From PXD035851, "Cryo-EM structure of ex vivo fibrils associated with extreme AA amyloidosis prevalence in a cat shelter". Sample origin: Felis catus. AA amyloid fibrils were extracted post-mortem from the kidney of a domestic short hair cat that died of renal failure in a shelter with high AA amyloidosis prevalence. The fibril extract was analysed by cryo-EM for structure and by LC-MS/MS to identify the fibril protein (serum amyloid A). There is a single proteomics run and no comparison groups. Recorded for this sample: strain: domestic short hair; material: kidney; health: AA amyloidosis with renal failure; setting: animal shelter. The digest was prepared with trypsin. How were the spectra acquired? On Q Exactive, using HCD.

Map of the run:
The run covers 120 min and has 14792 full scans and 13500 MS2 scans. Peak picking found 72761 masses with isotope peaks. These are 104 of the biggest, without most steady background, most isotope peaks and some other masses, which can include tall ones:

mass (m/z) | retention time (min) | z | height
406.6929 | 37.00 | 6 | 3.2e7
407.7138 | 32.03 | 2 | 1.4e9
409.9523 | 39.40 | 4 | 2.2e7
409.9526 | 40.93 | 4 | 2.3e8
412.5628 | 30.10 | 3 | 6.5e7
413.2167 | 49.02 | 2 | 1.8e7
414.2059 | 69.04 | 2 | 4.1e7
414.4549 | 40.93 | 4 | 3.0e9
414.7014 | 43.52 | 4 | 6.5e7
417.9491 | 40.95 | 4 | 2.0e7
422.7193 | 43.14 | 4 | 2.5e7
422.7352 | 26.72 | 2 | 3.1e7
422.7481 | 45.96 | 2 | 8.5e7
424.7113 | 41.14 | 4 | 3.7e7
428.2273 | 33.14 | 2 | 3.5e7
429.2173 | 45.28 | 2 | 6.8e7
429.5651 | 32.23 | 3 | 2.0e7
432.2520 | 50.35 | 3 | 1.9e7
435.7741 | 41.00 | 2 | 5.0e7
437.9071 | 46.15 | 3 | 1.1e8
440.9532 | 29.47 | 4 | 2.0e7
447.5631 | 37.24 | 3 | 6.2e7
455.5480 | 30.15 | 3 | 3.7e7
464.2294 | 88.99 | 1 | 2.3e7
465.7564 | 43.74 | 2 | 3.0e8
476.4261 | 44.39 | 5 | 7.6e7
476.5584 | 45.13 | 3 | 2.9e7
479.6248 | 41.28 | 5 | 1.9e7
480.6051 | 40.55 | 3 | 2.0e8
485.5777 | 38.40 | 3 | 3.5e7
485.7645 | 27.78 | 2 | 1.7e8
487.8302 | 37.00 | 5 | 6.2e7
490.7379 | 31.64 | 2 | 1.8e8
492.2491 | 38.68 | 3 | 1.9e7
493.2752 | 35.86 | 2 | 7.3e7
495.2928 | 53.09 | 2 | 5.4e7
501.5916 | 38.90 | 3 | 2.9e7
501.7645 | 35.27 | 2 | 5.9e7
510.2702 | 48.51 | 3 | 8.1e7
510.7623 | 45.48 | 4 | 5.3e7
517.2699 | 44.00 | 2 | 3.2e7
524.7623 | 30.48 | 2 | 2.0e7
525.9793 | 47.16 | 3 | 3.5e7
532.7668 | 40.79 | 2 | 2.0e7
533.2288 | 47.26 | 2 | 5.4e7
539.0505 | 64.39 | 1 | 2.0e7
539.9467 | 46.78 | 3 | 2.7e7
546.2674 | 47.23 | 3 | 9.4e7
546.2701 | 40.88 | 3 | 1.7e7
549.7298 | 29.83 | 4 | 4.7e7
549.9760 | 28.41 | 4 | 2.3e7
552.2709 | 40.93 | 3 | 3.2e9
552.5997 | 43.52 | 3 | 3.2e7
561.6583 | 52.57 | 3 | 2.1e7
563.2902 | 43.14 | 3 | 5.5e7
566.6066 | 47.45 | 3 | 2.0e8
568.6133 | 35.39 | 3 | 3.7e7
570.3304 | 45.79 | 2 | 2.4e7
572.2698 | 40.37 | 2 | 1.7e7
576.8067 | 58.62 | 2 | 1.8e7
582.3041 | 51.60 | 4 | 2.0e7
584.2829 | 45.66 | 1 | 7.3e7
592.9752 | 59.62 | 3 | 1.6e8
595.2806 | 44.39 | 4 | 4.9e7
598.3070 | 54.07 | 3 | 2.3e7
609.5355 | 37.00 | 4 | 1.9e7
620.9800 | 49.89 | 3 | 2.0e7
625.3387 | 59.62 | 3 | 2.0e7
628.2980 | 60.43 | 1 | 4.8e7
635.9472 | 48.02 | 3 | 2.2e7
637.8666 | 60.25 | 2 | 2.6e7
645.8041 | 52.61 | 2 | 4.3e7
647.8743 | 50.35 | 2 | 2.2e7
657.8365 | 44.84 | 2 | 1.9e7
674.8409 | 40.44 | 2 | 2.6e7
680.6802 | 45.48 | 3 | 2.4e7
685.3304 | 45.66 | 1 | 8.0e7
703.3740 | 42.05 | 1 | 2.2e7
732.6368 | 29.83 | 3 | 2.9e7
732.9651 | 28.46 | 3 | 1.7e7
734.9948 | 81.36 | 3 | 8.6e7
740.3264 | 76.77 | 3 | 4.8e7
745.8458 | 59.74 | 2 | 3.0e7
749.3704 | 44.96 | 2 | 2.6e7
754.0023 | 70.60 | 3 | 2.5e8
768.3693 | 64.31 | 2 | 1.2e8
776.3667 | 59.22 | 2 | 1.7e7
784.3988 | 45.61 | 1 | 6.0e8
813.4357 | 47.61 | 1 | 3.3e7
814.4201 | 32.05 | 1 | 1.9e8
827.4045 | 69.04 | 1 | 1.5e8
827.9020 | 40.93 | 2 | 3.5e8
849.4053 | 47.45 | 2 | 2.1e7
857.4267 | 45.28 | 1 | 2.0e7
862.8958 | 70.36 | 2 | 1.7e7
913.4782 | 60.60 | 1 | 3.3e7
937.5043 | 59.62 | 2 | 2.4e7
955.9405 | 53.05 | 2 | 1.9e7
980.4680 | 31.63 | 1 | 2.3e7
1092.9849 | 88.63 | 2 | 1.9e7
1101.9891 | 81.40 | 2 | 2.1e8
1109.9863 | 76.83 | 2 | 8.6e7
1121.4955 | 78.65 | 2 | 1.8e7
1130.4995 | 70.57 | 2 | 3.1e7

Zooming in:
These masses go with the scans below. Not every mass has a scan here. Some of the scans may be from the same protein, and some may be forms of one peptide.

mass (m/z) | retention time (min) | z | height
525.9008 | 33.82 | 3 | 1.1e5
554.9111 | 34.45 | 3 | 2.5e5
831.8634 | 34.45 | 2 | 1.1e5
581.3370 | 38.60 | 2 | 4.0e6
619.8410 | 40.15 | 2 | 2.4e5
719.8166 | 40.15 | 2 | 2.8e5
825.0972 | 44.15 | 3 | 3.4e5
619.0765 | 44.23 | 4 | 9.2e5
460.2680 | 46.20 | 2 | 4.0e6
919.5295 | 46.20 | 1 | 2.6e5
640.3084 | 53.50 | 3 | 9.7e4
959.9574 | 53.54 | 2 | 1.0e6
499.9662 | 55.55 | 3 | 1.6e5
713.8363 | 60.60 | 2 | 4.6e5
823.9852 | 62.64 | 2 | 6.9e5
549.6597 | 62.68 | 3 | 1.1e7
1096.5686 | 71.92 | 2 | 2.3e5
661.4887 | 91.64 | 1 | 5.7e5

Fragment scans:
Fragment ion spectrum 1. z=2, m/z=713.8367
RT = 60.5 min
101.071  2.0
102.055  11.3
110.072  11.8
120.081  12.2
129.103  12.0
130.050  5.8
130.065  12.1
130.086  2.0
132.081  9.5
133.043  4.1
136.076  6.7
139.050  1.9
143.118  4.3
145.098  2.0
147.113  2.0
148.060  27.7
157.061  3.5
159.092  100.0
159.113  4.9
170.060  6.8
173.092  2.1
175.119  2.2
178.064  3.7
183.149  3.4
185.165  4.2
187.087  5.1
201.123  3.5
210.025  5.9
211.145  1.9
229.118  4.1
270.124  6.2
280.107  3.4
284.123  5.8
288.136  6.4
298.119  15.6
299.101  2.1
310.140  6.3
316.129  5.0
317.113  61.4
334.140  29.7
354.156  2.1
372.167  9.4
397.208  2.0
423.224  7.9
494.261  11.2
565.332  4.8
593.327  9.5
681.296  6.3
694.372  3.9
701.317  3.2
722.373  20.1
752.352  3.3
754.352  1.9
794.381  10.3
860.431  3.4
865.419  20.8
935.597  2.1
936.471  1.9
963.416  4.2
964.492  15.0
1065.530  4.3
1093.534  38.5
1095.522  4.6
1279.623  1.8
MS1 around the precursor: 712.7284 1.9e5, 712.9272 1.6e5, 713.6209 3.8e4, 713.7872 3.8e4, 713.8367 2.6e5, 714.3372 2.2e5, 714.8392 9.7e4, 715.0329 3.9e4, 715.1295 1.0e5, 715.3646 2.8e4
Best match: SFHPPDIAVEWE
Match probability: 99%
Runners-up: none
Protein: IgG constant region (A0A291NHF4)
Fragment ions:
159.092 imm W
1093.534 b10
334.140 y2
148.060 y1
865.419 b8
964.492 b9
120.081 imm F
110.072 imm H
102.055 imm E
494.261 internal PPDIA
794.381 b7
593.327 internal PPDIAV
372.167 b3
423.224 internal PPDI
310.140 internal PPD
681.296 b6
130.050 y1-H2O
316.129 y2-H2O
1065.530 a10
229.118 internal DI
201.123 internal DI-CO
354.156 b3-H2O
397.208 internal PDIA
1279.623 b11

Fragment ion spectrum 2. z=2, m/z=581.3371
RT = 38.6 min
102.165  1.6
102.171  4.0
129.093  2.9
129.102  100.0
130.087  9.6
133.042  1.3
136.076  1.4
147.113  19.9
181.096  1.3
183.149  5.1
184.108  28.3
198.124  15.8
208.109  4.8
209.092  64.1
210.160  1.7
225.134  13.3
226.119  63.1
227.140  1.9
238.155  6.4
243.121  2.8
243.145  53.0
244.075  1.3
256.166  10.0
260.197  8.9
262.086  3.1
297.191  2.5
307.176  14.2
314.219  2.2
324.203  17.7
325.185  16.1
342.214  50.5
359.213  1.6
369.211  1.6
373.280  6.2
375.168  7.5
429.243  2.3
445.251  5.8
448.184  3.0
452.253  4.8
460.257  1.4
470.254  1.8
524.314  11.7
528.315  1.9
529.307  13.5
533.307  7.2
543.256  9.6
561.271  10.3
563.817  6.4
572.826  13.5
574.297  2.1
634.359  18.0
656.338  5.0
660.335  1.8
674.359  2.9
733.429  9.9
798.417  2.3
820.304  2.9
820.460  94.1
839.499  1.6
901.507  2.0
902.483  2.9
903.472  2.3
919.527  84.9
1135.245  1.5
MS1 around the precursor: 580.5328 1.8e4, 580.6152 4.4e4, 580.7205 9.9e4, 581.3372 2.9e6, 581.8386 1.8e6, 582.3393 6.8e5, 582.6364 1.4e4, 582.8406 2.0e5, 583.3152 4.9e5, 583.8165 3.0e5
Best match: NKVSVTC[Carbamidomethyl]LIK
Match probability: 99%
Runners-up: none
Protein: IgG constant region (A0A291NHF4)
Fragment ions:
129.102 y1-H2O
820.460 y7
919.527 y8
226.119 b2-NH3
243.145 b2
342.214 b3
147.113 y1
634.359 y5
324.203 b3-H2O
325.185 b3-NH3
572.826 prec-NH3++
225.134 b2-H2O
524.314 y9++
733.429 y6
130.087 y1-NH3
260.197 y2
375.168 internal TC[Carbamidomethyl]L
533.307 y4
373.280 y3
262.086 internal TC[Carbamidomethyl]
448.184 internal SVTC[Carbamidomethyl]
902.483 b8
429.243 b4
314.219 a3
528.315 b5
244.075 internal TC[Carbamidomethyl]-H2O
133.042 imm C(cam)

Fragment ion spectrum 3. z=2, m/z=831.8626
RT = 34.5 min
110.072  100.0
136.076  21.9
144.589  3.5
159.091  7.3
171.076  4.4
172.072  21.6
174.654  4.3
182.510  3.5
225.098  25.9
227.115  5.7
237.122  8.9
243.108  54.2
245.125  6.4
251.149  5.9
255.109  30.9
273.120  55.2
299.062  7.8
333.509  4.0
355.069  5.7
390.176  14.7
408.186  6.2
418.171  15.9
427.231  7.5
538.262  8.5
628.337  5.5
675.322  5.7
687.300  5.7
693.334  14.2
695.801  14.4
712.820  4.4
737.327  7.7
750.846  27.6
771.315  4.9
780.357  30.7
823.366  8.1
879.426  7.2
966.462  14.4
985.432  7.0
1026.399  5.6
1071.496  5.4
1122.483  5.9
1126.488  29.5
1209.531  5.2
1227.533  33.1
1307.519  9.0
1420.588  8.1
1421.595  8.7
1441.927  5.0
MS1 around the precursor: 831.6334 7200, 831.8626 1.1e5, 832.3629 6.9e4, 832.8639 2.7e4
Best match: GNTYTC[Carbamidomethyl]SVSHEALHS
Match probability: 99%
Runners-up: none
Protein: IgG constant region (A0A291NHF4)
Fragment ions:
110.072 imm H
273.120 b3
243.108 y2
1227.533 y11
255.109 b3-H2O
780.357 y7
1126.488 y10
225.098 y2-H2O
136.076 imm Y
172.072 b2
418.171 b4-H2O
695.801 y12++
966.462 y9
693.334 y6
1307.519 b12
1421.595 b13 isotope
538.262 y5-H2O
1420.588 b13
737.327 y13-H2O++
427.231 y4
879.426 y8
245.125 a3
251.149 internal LH
675.322 y6-H2O
1209.531 y11-H2O

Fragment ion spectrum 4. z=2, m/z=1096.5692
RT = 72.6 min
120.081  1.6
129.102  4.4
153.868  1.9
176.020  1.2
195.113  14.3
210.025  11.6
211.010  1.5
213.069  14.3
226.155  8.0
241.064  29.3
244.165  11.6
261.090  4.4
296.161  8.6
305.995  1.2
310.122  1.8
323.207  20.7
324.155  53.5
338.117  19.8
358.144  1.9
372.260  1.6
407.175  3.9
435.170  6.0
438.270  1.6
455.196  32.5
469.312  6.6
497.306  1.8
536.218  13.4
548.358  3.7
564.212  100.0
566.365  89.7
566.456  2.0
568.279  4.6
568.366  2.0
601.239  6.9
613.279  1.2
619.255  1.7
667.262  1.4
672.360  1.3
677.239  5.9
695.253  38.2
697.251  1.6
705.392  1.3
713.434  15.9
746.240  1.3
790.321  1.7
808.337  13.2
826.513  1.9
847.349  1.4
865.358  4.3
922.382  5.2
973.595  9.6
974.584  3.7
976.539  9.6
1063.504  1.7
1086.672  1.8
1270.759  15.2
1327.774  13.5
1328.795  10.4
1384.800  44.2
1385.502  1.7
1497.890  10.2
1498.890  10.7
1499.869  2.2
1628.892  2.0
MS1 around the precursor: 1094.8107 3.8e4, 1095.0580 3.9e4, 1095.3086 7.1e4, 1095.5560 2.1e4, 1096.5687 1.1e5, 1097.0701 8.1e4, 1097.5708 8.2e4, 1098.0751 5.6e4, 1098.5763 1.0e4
Best match: C[Pyro-carbamidomethyl]PPPEMLGGPSIFIFPPKPK
Match probability: 75%
Runners-up: none
Protein: IgG constant region (A0A291NHF4), if the peptide is right
Fragment ions:
564.212 b5
566.365 y5
324.155 internal PPE
1384.800 y13
695.253 b6
455.196 internal PPEM
241.064 b2
323.207 internal PPK
338.117 b3
713.434 y6
1270.759 y11
213.069 a2
195.113 internal PP
1327.774 y12
536.218 a5
808.337 b7
244.165 y2
1498.890 y14 isotope
1497.890 y14
973.595 y8
976.539 y18++
226.155 y2-H2O
469.312 y4
435.170 b4
677.239 b6-H2O
922.382 b9
568.279 internal PPEML
129.102 y1-H2O
261.090 internal EM
865.358 b8
407.175 a4
826.513 y7
358.144 internal PEM
1086.672 y9
310.122 a3
790.321 b7-H2O
372.260 y3
120.081 imm F
847.349 b8-H2O
667.262 a6
705.392 internal PSIFIF

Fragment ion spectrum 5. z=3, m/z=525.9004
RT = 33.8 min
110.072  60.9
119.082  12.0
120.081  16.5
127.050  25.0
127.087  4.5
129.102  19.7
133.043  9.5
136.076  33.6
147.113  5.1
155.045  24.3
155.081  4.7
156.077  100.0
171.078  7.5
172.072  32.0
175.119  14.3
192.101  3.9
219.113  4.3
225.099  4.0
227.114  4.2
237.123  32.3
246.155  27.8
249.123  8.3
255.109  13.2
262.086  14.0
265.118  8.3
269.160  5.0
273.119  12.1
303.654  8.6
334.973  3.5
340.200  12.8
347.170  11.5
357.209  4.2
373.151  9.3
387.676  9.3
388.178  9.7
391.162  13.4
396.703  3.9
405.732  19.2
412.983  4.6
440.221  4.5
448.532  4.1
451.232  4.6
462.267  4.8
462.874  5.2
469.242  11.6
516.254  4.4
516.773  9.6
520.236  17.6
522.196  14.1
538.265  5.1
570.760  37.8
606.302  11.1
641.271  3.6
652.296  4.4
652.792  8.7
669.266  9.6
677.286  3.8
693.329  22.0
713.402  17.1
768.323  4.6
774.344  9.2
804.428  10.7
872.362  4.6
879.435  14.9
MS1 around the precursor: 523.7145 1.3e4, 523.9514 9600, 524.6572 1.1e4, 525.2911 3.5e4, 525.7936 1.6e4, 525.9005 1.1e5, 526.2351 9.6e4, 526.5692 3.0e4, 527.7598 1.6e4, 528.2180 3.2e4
Relative to scan 3, this peptide measures about 87.03 Da lighter. The peaks in common include scan 3's b2 and b3. Moved by the same mass: scan 3's y2 to 156.077 (y1 here), y4 to 340.200 (y3 here), y6 to 606.302 (y5 here), y7 to 693.329 (y6 here), y9 to 879.435 (y8 here).
Best match: GNTYTC[Carbamidomethyl]SVSHEALH
Match probability: 99%
Runners-up: none
Protein: IgG constant region (A0A291NHF4)
Fragment ions:
156.077 y1
110.072 imm H
570.760 y10++
136.076 imm Y
237.123 internal TY-CO
172.072 b2
155.045 b2-NH3
693.329 y6
520.236 y9++
879.435 y8
262.086 internal TC[Carbamidomethyl]
255.109 b3-H2O
340.200 y3
273.119 b3
469.242 y4
347.170 y6++
606.302 y5
133.043 imm C(cam)
303.654 y5++
265.118 internal TY
269.160 y2
451.232 y4-H2O
440.221 y8++
652.296 y11++
225.099 internal SH
396.703 y7++

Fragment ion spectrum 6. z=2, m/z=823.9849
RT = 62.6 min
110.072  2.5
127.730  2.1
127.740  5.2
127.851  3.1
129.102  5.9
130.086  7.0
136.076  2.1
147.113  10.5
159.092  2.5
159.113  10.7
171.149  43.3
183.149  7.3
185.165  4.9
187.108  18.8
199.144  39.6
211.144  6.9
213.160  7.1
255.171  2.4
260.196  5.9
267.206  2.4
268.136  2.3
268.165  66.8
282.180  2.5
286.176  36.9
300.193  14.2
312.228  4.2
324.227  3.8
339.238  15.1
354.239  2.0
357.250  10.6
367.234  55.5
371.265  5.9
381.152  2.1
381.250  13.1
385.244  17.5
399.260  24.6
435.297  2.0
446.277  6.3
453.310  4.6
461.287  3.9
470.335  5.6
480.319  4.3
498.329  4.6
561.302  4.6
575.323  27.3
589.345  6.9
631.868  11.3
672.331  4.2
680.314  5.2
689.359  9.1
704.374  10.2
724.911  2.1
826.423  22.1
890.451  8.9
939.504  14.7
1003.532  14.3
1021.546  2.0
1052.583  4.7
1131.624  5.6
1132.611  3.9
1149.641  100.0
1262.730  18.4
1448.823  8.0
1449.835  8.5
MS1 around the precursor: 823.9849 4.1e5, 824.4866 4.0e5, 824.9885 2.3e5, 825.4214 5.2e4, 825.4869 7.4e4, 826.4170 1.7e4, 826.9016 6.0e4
Best match: VVSVLPILHQDWLK
Match probability: 99%
Runners-up: none
Protein: IgG constant region (A0A291NHF4)
Fragment ions:
1149.641 y9
268.165 b3-H2O
367.234 b4-H2O
171.149 a2
199.144 b2
286.176 b3
575.323 y9++
399.260 internal VSVL
826.423 y6
187.108 internal VS
1262.730 y10
385.244 b4
939.504 y7
300.193 internal SVL
631.868 y10++
159.113 internal VS-CO
357.250 a4
147.113 y1
704.374 internal PILHQD
689.359 y5
1449.835 y12 isotope
1448.823 y12
183.149 internal LP-CO
213.160 internal VL
130.086 y1-NH3
211.144 internal LP
589.345 internal PILHQ
446.277 y3
129.102 y1-H2O
260.196 y2
1131.624 y9-H2O
470.335 a5
185.165 internal VL-CO
1052.583 y8
498.329 b5
561.302 y4
480.319 b5-H2O
672.331 y5-NH3
461.287 internal PILH
1132.611 y9-NH3
324.227 internal LPI
159.092 imm W
110.072 imm H
282.180 internal SVL-H2O
381.152 internal HQD
724.911 y12++

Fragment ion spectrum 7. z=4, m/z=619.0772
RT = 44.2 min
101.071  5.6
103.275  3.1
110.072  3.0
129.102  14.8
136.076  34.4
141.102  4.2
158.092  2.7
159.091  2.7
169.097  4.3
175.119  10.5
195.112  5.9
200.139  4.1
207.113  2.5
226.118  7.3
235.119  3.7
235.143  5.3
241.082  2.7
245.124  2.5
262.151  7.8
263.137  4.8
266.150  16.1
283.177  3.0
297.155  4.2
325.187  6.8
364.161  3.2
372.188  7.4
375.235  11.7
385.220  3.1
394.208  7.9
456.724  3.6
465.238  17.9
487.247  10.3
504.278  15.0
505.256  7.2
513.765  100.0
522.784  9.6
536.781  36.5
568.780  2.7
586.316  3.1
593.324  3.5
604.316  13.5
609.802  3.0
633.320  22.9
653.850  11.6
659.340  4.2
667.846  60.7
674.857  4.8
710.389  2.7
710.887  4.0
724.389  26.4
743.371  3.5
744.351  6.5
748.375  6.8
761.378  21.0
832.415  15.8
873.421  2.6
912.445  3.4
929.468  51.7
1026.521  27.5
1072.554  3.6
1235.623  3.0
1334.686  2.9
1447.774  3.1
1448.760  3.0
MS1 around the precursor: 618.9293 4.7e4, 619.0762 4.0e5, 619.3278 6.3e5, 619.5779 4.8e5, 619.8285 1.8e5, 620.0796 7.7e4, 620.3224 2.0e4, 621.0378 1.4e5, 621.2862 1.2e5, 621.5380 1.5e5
Best match: AKGQPHEPQVYVLPPAQEELSR
Match probability: 99%
Runners-up: none
Protein: IgG constant region (A0A291NHF4)
Fragment ions:
513.765 y9++
667.846 b12++
929.468 y8
536.781 b10++
136.076 imm Y
1026.521 y9
724.389 b13++
633.320 y5
761.378 y6
465.238 y8++
266.150 internal PPA
832.415 y7
504.278 y4
375.235 y3
175.119 y1
487.247 b9++
394.208 internal PPAQ
262.151 y2
372.188 y6-H2O++
226.118 internal QP
505.256 y9-NH3++
325.187 internal PQV
748.375 b7
744.351 y6-NH3
195.112 internal PP
101.071 imm Q
235.143 internal VY-CO
263.137 internal VY
169.097 internal PA
141.102 internal PA-CO
297.155 internal PAQ
200.139 b2
235.119 internal PH
1072.554 b10
456.724 y8-NH3++
743.371 y6-H2O
912.445 y8-NH3
364.161 internal PHE
385.220 b4
1447.774 b13
1235.623 b11
110.072 imm H
609.802 b11-NH3++
1334.686 b12
158.092 y1-NH3
245.124 y2-NH3
207.113 b6+++

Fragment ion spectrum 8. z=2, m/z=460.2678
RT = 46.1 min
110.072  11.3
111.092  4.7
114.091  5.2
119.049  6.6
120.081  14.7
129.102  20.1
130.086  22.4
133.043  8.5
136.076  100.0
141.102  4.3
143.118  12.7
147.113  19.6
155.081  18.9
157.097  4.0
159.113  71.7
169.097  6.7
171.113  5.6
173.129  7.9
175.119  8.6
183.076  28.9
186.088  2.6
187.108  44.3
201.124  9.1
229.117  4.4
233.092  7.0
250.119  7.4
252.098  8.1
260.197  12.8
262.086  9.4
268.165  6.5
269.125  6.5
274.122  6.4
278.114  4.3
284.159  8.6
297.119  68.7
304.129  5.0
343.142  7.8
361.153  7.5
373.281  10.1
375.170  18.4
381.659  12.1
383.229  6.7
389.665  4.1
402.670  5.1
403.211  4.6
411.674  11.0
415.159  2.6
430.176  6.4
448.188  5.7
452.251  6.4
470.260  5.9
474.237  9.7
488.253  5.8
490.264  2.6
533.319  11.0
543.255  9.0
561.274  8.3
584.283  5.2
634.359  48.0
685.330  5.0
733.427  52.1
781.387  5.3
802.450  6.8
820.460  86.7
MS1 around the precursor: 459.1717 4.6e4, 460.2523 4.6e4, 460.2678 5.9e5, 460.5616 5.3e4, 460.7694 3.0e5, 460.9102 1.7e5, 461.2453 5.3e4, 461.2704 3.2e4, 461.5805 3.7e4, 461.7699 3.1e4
Compared with scan 2, the neutral mass is about 242.14 Da lighter. Shared peaks include scan 2's y1, y2, y3, y5, y6 and y7. Shifted by that mass: that scan's b4 to 187.108 (b2 here).
Best match: VSVTC[Carbamidomethyl]LIK
Match probability: 99%
Runners-up: none
Protein: IgG constant region (A0A291NHF4)
Fragment ions:
820.460 y7
159.113 a2
733.427 y6
634.359 y5
187.108 b2
130.086 y1-NH3
129.102 y1-H2O
147.113 y1
375.170 internal TC[Carbamidomethyl]L
260.197 y2
373.281 y3
474.237 internal VTC[Carbamidomethyl]L
262.086 internal TC[Carbamidomethyl]
201.124 internal VT
133.043 imm C(cam)
173.129 internal VT-CO
343.142 internal VTC[Carbamidomethyl]-H2O
361.153 internal VTC[Carbamidomethyl]
802.450 y7-H2O
169.097 b2-H2O
268.165 b3-H2O
274.122 internal C[Carbamidomethyl]L
488.253 internal TC[Carbamidomethyl]LI
448.188 internal SVTC[Carbamidomethyl]

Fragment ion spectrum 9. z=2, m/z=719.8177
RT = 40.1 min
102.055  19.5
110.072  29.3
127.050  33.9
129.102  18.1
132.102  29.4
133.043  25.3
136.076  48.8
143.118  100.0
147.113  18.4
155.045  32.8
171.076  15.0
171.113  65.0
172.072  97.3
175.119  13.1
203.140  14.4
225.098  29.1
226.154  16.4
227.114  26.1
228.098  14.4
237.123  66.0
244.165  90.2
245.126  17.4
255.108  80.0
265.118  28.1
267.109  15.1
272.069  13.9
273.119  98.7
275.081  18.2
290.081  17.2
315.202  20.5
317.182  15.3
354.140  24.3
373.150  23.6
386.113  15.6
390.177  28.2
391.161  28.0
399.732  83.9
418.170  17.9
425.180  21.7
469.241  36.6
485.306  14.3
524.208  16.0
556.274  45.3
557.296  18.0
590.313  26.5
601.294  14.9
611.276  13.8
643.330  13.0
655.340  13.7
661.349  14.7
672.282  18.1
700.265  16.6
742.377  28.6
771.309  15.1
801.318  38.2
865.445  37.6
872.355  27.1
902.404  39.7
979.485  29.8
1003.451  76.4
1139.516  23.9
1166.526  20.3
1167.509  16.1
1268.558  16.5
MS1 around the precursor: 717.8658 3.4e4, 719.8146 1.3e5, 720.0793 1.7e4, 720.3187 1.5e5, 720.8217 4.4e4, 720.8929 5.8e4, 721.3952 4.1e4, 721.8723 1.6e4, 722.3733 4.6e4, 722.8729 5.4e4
Relative to scan 5, the neutral mass is about 137.06 Da lighter. Recurring here: that scan's b2 and b3. Shifted by that mass: that scan's y2 to 132.102 (y1 here), y3 to 203.140 (y2 here), y5 to 469.241 (y4 here), y6 to 556.274 (y5 here), y8 to 742.377 (y7 here).
Best match: GNTYTC[Carbamidomethyl]SVSHEAL
Match probability: 99%
Runners-up: none
Protein: IgG constant region (A0A291NHF4)
Fragment ions:
273.119 b3
172.072 b2
255.108 b3-H2O
1003.451 y9
136.076 imm Y
556.274 y5
902.404 y8
469.241 y4
155.045 b2-NH3
132.102 y1
110.072 imm H
742.377 y7
133.043 imm C(cam)
354.140 internal SHE
425.180 internal SHEA
1166.526 y10
102.055 imm E
418.170 b4-H2O
245.126 a3
203.140 y2
655.340 y6

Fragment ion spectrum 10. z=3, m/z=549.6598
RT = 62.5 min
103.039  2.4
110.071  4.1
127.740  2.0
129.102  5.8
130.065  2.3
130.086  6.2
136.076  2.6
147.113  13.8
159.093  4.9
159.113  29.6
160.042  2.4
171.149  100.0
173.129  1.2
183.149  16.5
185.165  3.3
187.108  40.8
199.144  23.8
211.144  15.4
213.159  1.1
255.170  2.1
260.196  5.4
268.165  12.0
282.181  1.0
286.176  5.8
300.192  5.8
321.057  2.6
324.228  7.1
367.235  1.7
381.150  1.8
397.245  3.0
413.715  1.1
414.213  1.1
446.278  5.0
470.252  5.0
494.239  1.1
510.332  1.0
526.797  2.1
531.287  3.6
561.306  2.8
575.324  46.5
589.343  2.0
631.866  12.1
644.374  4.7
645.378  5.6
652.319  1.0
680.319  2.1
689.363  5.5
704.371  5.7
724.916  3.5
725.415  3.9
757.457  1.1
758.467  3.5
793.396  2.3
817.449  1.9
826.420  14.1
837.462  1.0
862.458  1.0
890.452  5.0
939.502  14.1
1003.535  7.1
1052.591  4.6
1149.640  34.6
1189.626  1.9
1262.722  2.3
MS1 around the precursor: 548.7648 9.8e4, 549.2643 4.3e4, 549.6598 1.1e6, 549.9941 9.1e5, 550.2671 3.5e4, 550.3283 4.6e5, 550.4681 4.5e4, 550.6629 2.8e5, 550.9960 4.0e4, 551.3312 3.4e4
Same neutral mass as scan 6, at another charge and at about the same time. Recurring here: that scan's y6, y7, y8, y9, y9++, y10, y10++ and y12++.
Best match: VVSVLPILHQDWLK
Match probability: 99%
Runners-up: none
Protein: IgG constant region (A0A291NHF4)
Fragment ions:
171.149 a2
575.324 y9++
187.108 internal VS
1149.640 y9
159.113 internal VS-CO
199.144 b2
183.149 internal LP-CO
211.144 internal LP
826.420 y6
939.502 y7
147.113 y1
631.866 y10++
268.165 b3-H2O
324.228 internal LPI
130.086 y1-NH3
300.192 internal SVL
129.102 y1-H2O
286.176 b3
704.371 internal PILHQD
689.363 y5
260.196 y2
470.252 y7++
446.278 y3
159.093 imm W
1052.591 y8
110.071 imm H
725.415 y12++ isotope
724.916 y12++
185.165 internal VL-CO
397.245 internal SVLP
561.306 y4
1262.722 y10
526.797 y8++
589.343 internal PILHQ
381.150 internal HQD
367.235 b4-H2O
213.159 internal VL
494.239 internal LHQD
414.213 y6++ isotope
413.715 y6++
282.181 internal SVL-H2O

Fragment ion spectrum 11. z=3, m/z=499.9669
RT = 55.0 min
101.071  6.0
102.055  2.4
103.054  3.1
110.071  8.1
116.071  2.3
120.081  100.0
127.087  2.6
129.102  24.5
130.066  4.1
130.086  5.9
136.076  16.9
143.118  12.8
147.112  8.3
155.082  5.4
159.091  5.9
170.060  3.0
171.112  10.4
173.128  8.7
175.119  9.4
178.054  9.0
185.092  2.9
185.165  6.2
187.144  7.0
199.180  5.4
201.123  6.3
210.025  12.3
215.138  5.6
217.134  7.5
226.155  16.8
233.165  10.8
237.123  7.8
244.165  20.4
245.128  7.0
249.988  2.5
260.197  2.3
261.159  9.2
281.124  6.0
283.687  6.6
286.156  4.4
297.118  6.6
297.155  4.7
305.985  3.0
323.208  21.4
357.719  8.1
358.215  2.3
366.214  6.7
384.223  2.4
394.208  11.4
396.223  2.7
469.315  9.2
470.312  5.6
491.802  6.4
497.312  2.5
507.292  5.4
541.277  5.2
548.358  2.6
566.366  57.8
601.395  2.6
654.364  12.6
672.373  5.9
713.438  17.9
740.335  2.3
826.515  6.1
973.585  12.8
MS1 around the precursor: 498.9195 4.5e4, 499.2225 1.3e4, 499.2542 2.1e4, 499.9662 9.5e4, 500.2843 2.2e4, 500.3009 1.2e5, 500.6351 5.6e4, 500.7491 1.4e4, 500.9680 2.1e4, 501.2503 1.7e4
Best match: LGGPSIFIFPPKPK
Match probability: 99%
Runners-up: none
Protein: IgG constant region (A0A291NHF4)
Fragment ions:
120.081 imm F
566.366 y5
129.102 y1-H2O
323.208 internal PPK
244.165 y2
713.438 y6
226.155 y2-H2O
143.118 a2
973.585 y8
654.364 b7-H2O
394.208 b5-H2O
233.165 internal IF-CO
171.112 b2
261.159 internal IF
469.315 y4
173.128 internal SI-CO
147.112 y1
217.134 internal FP-CO
245.128 internal FP
283.687 y5++
201.123 internal SI
826.515 y7
672.373 b7
130.086 y1-NH3
155.082 internal GP
507.292 b6-H2O
185.092 internal PS
127.087 internal GP-CO
358.215 internal IFP

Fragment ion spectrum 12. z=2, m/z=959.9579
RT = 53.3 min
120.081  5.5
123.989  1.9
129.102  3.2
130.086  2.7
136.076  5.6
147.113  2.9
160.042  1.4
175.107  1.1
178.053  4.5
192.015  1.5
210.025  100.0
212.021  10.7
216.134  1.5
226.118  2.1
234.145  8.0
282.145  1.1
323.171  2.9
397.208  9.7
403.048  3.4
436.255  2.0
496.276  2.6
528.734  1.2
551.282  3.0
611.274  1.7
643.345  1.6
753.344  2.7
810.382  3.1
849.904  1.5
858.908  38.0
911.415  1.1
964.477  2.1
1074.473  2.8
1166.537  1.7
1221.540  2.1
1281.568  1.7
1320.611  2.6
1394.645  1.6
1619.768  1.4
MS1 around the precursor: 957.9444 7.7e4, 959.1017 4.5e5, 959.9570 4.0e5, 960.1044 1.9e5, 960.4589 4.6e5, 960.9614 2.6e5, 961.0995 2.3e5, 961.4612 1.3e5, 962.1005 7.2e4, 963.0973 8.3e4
Best match: TTPPQLDSDGTYFVYSK
Match probability: 99%
Runners-up: none
Protein: IgG constant region (A0A291NHF4)
Fragment ions:
858.908 y15++
397.208 b4
234.145 y2
136.076 imm Y
120.081 imm F
129.102 y1-H2O
810.382 y14++
551.282 internal PPQLD
323.171 internal PPQ
147.113 y1
753.344 y13-NH3++
130.086 y1-NH3
496.276 y4
964.477 y8
436.255 internal PPQL
1166.537 y10
1281.568 y11
643.345 y5
1394.645 y12
216.134 y2-H2O
849.904 y15-H2O++
1619.768 y14
282.145 b3-H2O
175.107 a2

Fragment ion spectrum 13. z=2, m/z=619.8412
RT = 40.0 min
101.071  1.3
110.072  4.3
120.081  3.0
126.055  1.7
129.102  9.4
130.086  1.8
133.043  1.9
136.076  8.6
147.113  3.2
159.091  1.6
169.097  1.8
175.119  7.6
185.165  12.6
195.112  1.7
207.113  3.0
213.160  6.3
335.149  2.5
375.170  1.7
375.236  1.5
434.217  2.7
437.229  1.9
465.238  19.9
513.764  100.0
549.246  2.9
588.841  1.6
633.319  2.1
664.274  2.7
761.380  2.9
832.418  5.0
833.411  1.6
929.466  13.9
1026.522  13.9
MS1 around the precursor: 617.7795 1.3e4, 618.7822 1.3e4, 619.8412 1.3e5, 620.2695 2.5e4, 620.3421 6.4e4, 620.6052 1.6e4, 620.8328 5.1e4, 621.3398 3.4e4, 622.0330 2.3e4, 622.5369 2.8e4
Compared with scan 7, this peptide measures about 1234.61 Da lighter. The peaks in common include that scan's y3, y5, y6, y7, y8, y8++, y9 and y9++. Shifted by that mass: scan 7's b13 to 213.160 (b2 here).
Best match: VLPPAQEELSR
Match probability: 99%
Runners-up: none
Protein: IgG constant region (A0A291NHF4)
Fragment ions:
513.764 y9++
465.238 y8++
929.466 y8
1026.522 y9
185.165 a2
175.119 y1
213.160 b2
832.418 y7
761.380 y6
633.319 y5
169.097 internal PA
195.112 internal PP
375.236 y3
101.071 imm Q

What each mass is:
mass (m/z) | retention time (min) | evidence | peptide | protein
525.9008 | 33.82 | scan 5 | GNTYTC[Carbamidomethyl]SVSHEALH | IgG constant region (A0A291NHF4)
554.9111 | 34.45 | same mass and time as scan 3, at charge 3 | GNTYTC[Carbamidomethyl]SVSHEALHS | IgG constant region (A0A291NHF4)
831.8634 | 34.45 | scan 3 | GNTYTC[Carbamidomethyl]SVSHEALHS | IgG constant region (A0A291NHF4)
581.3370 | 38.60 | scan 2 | NKVSVTC[Carbamidomethyl]LIK | IgG constant region (A0A291NHF4)
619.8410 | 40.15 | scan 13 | VLPPAQEELSR | IgG constant region (A0A291NHF4)
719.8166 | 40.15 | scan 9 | GNTYTC[Carbamidomethyl]SVSHEAL | IgG constant region (A0A291NHF4)
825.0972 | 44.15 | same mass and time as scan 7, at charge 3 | AKGQPHEPQVYVLPPAQEELSR | IgG constant region (A0A291NHF4)
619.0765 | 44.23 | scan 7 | AKGQPHEPQVYVLPPAQEELSR | IgG constant region (A0A291NHF4)
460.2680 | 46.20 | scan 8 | VSVTC[Carbamidomethyl]LIK | IgG constant region (A0A291NHF4)
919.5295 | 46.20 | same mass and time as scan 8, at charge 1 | VSVTC[Carbamidomethyl]LIK | IgG constant region (A0A291NHF4)
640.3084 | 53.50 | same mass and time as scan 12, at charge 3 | TTPPQLDSDGTYFVYSK | IgG constant region (A0A291NHF4)
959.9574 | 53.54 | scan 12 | TTPPQLDSDGTYFVYSK | IgG constant region (A0A291NHF4)
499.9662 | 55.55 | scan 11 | LGGPSIFIFPPKPK | IgG constant region (A0A291NHF4)
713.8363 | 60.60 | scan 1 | SFHPPDIAVEWE | IgG constant region (A0A291NHF4)
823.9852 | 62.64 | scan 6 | VVSVLPILHQDWLK | IgG constant region (A0A291NHF4)
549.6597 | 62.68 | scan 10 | VVSVLPILHQDWLK | IgG constant region (A0A291NHF4)
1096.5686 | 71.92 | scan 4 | C[Pyro-carbamidomethyl]PPPEMLGGPSIFIFPPKPK (uncertain) | IgG constant region (A0A291NHF4), if the peptide is right
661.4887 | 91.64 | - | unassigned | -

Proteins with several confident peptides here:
- Scans 1, 2, 3, 5, 6, 7, 8, 9, 10, 11, 12 and 13: 11 peptides of IgG constant region (A0A291NHF4). These scans cover residues 151-164, 218-231, 255-298, 311-327 and 338-352 of its 365 residues. Scan 4 may belong here too.